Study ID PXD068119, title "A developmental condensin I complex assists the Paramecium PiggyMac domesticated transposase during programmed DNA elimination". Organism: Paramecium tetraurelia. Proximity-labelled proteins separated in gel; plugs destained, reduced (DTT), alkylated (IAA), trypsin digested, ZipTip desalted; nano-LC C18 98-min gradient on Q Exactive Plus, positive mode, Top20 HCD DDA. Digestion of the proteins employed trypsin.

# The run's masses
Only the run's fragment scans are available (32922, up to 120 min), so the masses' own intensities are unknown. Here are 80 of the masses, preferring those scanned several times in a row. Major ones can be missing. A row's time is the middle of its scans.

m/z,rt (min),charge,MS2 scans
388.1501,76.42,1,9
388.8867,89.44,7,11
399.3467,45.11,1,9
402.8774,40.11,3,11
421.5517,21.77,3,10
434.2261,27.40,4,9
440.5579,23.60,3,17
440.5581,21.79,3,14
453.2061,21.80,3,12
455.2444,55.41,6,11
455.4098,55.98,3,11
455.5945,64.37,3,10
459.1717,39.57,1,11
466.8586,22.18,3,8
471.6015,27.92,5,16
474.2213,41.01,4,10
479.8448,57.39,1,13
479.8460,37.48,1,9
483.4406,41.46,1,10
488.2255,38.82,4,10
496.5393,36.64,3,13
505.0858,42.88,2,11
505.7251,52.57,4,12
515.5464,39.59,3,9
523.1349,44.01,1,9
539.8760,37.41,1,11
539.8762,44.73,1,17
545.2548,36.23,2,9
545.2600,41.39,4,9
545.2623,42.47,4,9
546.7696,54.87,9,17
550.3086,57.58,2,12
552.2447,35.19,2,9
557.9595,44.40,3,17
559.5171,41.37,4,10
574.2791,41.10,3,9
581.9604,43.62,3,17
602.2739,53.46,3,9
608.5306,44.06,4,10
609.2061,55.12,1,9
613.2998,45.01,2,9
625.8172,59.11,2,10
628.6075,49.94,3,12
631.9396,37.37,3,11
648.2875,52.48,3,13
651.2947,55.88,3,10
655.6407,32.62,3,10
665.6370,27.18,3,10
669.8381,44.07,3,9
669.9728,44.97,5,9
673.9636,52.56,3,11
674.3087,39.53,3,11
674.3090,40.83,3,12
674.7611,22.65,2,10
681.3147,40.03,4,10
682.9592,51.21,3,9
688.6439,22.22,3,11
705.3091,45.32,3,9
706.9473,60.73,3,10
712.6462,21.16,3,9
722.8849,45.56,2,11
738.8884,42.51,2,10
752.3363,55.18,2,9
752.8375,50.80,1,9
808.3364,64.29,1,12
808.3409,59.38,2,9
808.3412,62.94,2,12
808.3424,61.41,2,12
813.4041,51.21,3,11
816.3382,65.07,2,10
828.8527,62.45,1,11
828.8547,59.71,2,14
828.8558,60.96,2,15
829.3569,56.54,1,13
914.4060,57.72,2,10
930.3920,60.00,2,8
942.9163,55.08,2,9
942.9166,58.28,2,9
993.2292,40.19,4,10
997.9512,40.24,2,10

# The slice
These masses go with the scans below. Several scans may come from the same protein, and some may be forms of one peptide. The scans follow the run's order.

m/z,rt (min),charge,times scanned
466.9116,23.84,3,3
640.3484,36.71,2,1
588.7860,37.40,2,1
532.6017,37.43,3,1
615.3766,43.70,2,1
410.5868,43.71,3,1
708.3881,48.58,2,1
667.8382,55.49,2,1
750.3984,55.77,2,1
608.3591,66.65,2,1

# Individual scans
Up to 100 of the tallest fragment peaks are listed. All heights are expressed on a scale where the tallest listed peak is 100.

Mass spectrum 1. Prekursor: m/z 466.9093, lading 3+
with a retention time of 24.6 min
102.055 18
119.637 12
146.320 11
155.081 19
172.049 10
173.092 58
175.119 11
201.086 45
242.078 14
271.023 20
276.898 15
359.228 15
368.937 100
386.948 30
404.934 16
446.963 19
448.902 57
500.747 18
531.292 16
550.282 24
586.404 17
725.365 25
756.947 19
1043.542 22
Call: AEVVFQH[+57.0215]EVQR
Certainty: likely
From: rRNA 2'-O-methyltransferase fibrillarin (GSPATT00032074001, A0BTH5), if the peptide is right
Peak annotations: 102.06 (Imm-E), 173.09 (a2), 175.12 (y1), 201.09 (b2), 500.75 (y7++), 531.29 (y4), 550.28 (y8++), 725.37 (y5)

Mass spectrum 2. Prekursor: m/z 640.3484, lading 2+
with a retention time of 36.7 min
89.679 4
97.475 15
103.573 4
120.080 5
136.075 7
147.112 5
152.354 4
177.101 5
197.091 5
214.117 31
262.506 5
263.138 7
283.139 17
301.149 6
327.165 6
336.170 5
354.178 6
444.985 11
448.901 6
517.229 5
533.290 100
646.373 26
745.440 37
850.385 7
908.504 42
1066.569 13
Call: VNSAYVIPTSTK
Certainty: near certain
From: 60S ribosomal protein L6 (GSPATT00011551001, A0CYT3)
Peak annotations: 136.08 (Imm-Y), 147.11 (y1), 197.09 (b2-NH3), 214.12 (b2), 263.14 (YV internal), 283.14 (b3-H2O), 301.15 (b3), 354.18 (b4-H2O), 533.29 (y5), 646.37 (y6), 745.44 (y7), 908.50 (y8), 1066.57 (y10)

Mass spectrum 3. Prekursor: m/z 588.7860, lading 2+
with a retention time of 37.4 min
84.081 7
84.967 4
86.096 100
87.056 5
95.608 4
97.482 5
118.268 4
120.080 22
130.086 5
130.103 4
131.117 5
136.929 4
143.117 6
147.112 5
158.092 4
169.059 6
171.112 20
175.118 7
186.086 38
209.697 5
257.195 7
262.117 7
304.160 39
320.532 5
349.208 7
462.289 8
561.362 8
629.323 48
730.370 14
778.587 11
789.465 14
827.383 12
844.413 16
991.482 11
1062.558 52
Call: ANFNTPLDER
Certainty: near certain
From: SURF1-like protein (PTMB.266, Q6BFV6)
Peak annotations: 86.10 (Imm-L/I), 87.06 (Imm-N), 120.08 (Imm-F), 158.09 (a2), 169.06 (b2-NH3), 175.12 (y1), 186.09 (b2), 262.12 (NF internal), 304.16 (y2), 629.32 (y5), 730.37 (y6), 827.38 (y7-NH3), 844.41 (y7), 991.48 (y8)

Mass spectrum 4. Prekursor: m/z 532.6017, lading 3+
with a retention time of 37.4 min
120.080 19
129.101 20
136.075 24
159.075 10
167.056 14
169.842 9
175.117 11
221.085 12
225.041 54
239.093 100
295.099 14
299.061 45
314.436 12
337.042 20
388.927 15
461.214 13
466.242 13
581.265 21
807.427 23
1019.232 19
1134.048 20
Call: no peptide assigned

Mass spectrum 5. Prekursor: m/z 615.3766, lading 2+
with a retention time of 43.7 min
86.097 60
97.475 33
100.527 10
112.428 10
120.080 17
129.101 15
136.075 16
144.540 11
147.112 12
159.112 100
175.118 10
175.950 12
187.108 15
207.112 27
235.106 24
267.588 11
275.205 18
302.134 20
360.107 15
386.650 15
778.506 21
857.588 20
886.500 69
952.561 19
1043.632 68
Call: SVDAALITAIKK
Certainty: very likely
From: 60S ribosomal protein L6 (GSPATT00011551001, A0CYT3)
Peak annotations: 86.10 (Imm-L/I), 129.10 (y1-H2O), 147.11 (y1), 159.11 (a2), 187.11 (b2), 275.21 (y2), 302.13 (b3), 857.59 (y8), 1043.63 (y10)

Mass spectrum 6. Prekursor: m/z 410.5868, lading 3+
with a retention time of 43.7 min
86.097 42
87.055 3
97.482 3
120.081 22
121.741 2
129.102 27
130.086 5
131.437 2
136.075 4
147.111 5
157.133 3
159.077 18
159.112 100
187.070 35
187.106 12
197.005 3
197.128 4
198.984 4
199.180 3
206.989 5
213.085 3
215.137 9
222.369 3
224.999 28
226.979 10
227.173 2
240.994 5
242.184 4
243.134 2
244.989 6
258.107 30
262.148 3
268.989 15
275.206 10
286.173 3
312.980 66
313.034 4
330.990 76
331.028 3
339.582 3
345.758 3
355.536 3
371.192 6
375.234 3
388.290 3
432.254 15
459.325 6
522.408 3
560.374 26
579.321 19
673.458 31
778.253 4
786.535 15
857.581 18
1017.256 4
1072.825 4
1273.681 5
Same neutral mass as scan 5, in a different charge state and at about the same time. Recurring here: that scan's b2, y1, y2 and y8.
Call: SVDAALITAIKK
Certainty: near certain
From: 60S ribosomal protein L6 (GSPATT00011551001, A0CYT3)
Peak annotations: 86.10 (Imm-L/I), 129.10 (y1-H2O), 130.09 (y1-NH3), 147.11 (y1), 159.11 (a2), 187.11 (b2), 258.11 (DAA internal), 275.21 (y2), 286.17 (ITA internal), 371.19 (DAAL internal), 388.29 (y3), 459.33 (y4), 560.37 (y5), 673.46 (y6), 786.54 (y7), 857.58 (y8)

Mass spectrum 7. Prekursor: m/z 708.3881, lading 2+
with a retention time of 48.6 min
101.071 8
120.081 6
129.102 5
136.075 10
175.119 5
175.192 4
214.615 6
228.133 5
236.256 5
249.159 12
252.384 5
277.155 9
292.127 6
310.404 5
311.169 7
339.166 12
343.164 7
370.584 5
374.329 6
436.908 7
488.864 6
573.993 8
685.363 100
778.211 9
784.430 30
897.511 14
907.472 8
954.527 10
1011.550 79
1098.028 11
Call: LYQGGIVPGNELR
Certainty: near certain
From: Alanine--tRNA ligase (GSPATT00034354001, A0C260)
Peak annotations: 101.07 (Imm-Q), 136.08 (Imm-Y), 175.12 (y1), 228.13 (GGI internal), 249.16 (a2), 277.16 (b2), 292.13 (YQ internal), 685.36 (y6), 784.43 (y7), 897.51 (y8), 954.53 (y9), 1011.55 (y10)

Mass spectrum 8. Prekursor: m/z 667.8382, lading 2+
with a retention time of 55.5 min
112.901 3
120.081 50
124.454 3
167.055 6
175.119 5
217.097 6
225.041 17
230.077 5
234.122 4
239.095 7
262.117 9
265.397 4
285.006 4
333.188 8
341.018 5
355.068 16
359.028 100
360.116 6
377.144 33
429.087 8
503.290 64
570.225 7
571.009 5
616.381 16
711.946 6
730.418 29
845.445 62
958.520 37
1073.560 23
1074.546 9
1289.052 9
Call: FNDLDNIGLTGR
Certainty: near certain
From: Alanine--tRNA ligase (GSPATT00034354001, A0C260)
Peak annotations: 120.08 (Imm-F), 175.12 (y1), 230.08 (ND internal), 234.12 (a2), 262.12 (b2), 333.19 (y3), 360.12 (b3-NH3), 377.14 (b3), 503.29 (y5), 616.38 (y6), 730.42 (y7), 845.45 (y8), 958.52 (y9), 1073.56 (y10)

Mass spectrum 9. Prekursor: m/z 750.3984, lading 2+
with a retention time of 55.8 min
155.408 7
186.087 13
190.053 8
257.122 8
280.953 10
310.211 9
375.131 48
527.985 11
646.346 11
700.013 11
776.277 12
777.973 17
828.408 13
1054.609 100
Call: [+42.0106]-M[+15.9949]QGAPVIVVNANTK
Certainty: very likely
From: T-complex protein 1 subunit gamma (GSPATT00026308001, A0EF94)
Peak annotations: 186.09 (QG internal), 190.05 (b1), 257.12 (QGA internal), 310.21 (PVI internal), 375.13 (b3), 646.35 (y6), 1054.61 (y10)

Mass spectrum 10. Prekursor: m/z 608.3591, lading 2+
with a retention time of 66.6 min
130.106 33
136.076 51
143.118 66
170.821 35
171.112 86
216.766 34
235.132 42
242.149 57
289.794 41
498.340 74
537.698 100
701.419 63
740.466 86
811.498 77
Call: AVAYALEIIPR
Certainty: near certain
From: T-complex protein 1 subunit gamma (GSPATT00026308001, A0EF94)
Peak annotations: 136.08 (Imm-Y), 143.12 (a2), 171.11 (b2), 242.15 (b3), 498.34 (y4), 740.47 (y6), 811.50 (y7)

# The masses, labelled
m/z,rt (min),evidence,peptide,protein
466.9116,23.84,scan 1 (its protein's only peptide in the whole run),AEVVFQH[+57.0215]EVQR (uncertain),"rRNA 2'-O-methyltransferase fibrillarin (A0BTH5), if the peptide is right (rests on one peptide)"
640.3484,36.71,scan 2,VNSAYVIPTSTK,60S ribosomal protein L6 (A0CYT3)
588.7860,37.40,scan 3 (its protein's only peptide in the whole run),ANFNTPLDER,PTMB.266 (rests on one peptide)
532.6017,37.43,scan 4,no label,-
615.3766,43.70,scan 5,SVDAALITAIKK,60S ribosomal protein L6 (A0CYT3)
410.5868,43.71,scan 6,SVDAALITAIKK,60S ribosomal protein L6 (A0CYT3)
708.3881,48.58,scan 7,LYQGGIVPGNELR,Alanine--tRNA ligase (A0C260)
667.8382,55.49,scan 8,FNDLDNIGLTGR,Alanine--tRNA ligase (A0C260)
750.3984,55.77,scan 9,[+42.0106]-M[+15.9949]QGAPVIVVNANTK,T-complex protein 1 subunit gamma (A0EF94)
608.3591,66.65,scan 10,AVAYALEIIPR,T-complex protein 1 subunit gamma (A0EF94)

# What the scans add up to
- Scans 2, 5 and 6: 2 peptides of 60S ribosomal protein L6 (GSPATT00011551001, A0CYT3). These scans cover residues 103-114 and 172-183 of its 208 residues.
- Scans 7 and 8: 2 peptides of Alanine--tRNA ligase (GSPATT00034354001, A0C260). These scans cover residues 168-179 and 716-728 of its 954 residues.
- Scans 9 and 10: 2 peptides of T-complex protein 1 subunit gamma (GSPATT00026308001, A0EF94). These scans cover residues 1-14 and 439-449 of its 551 residues.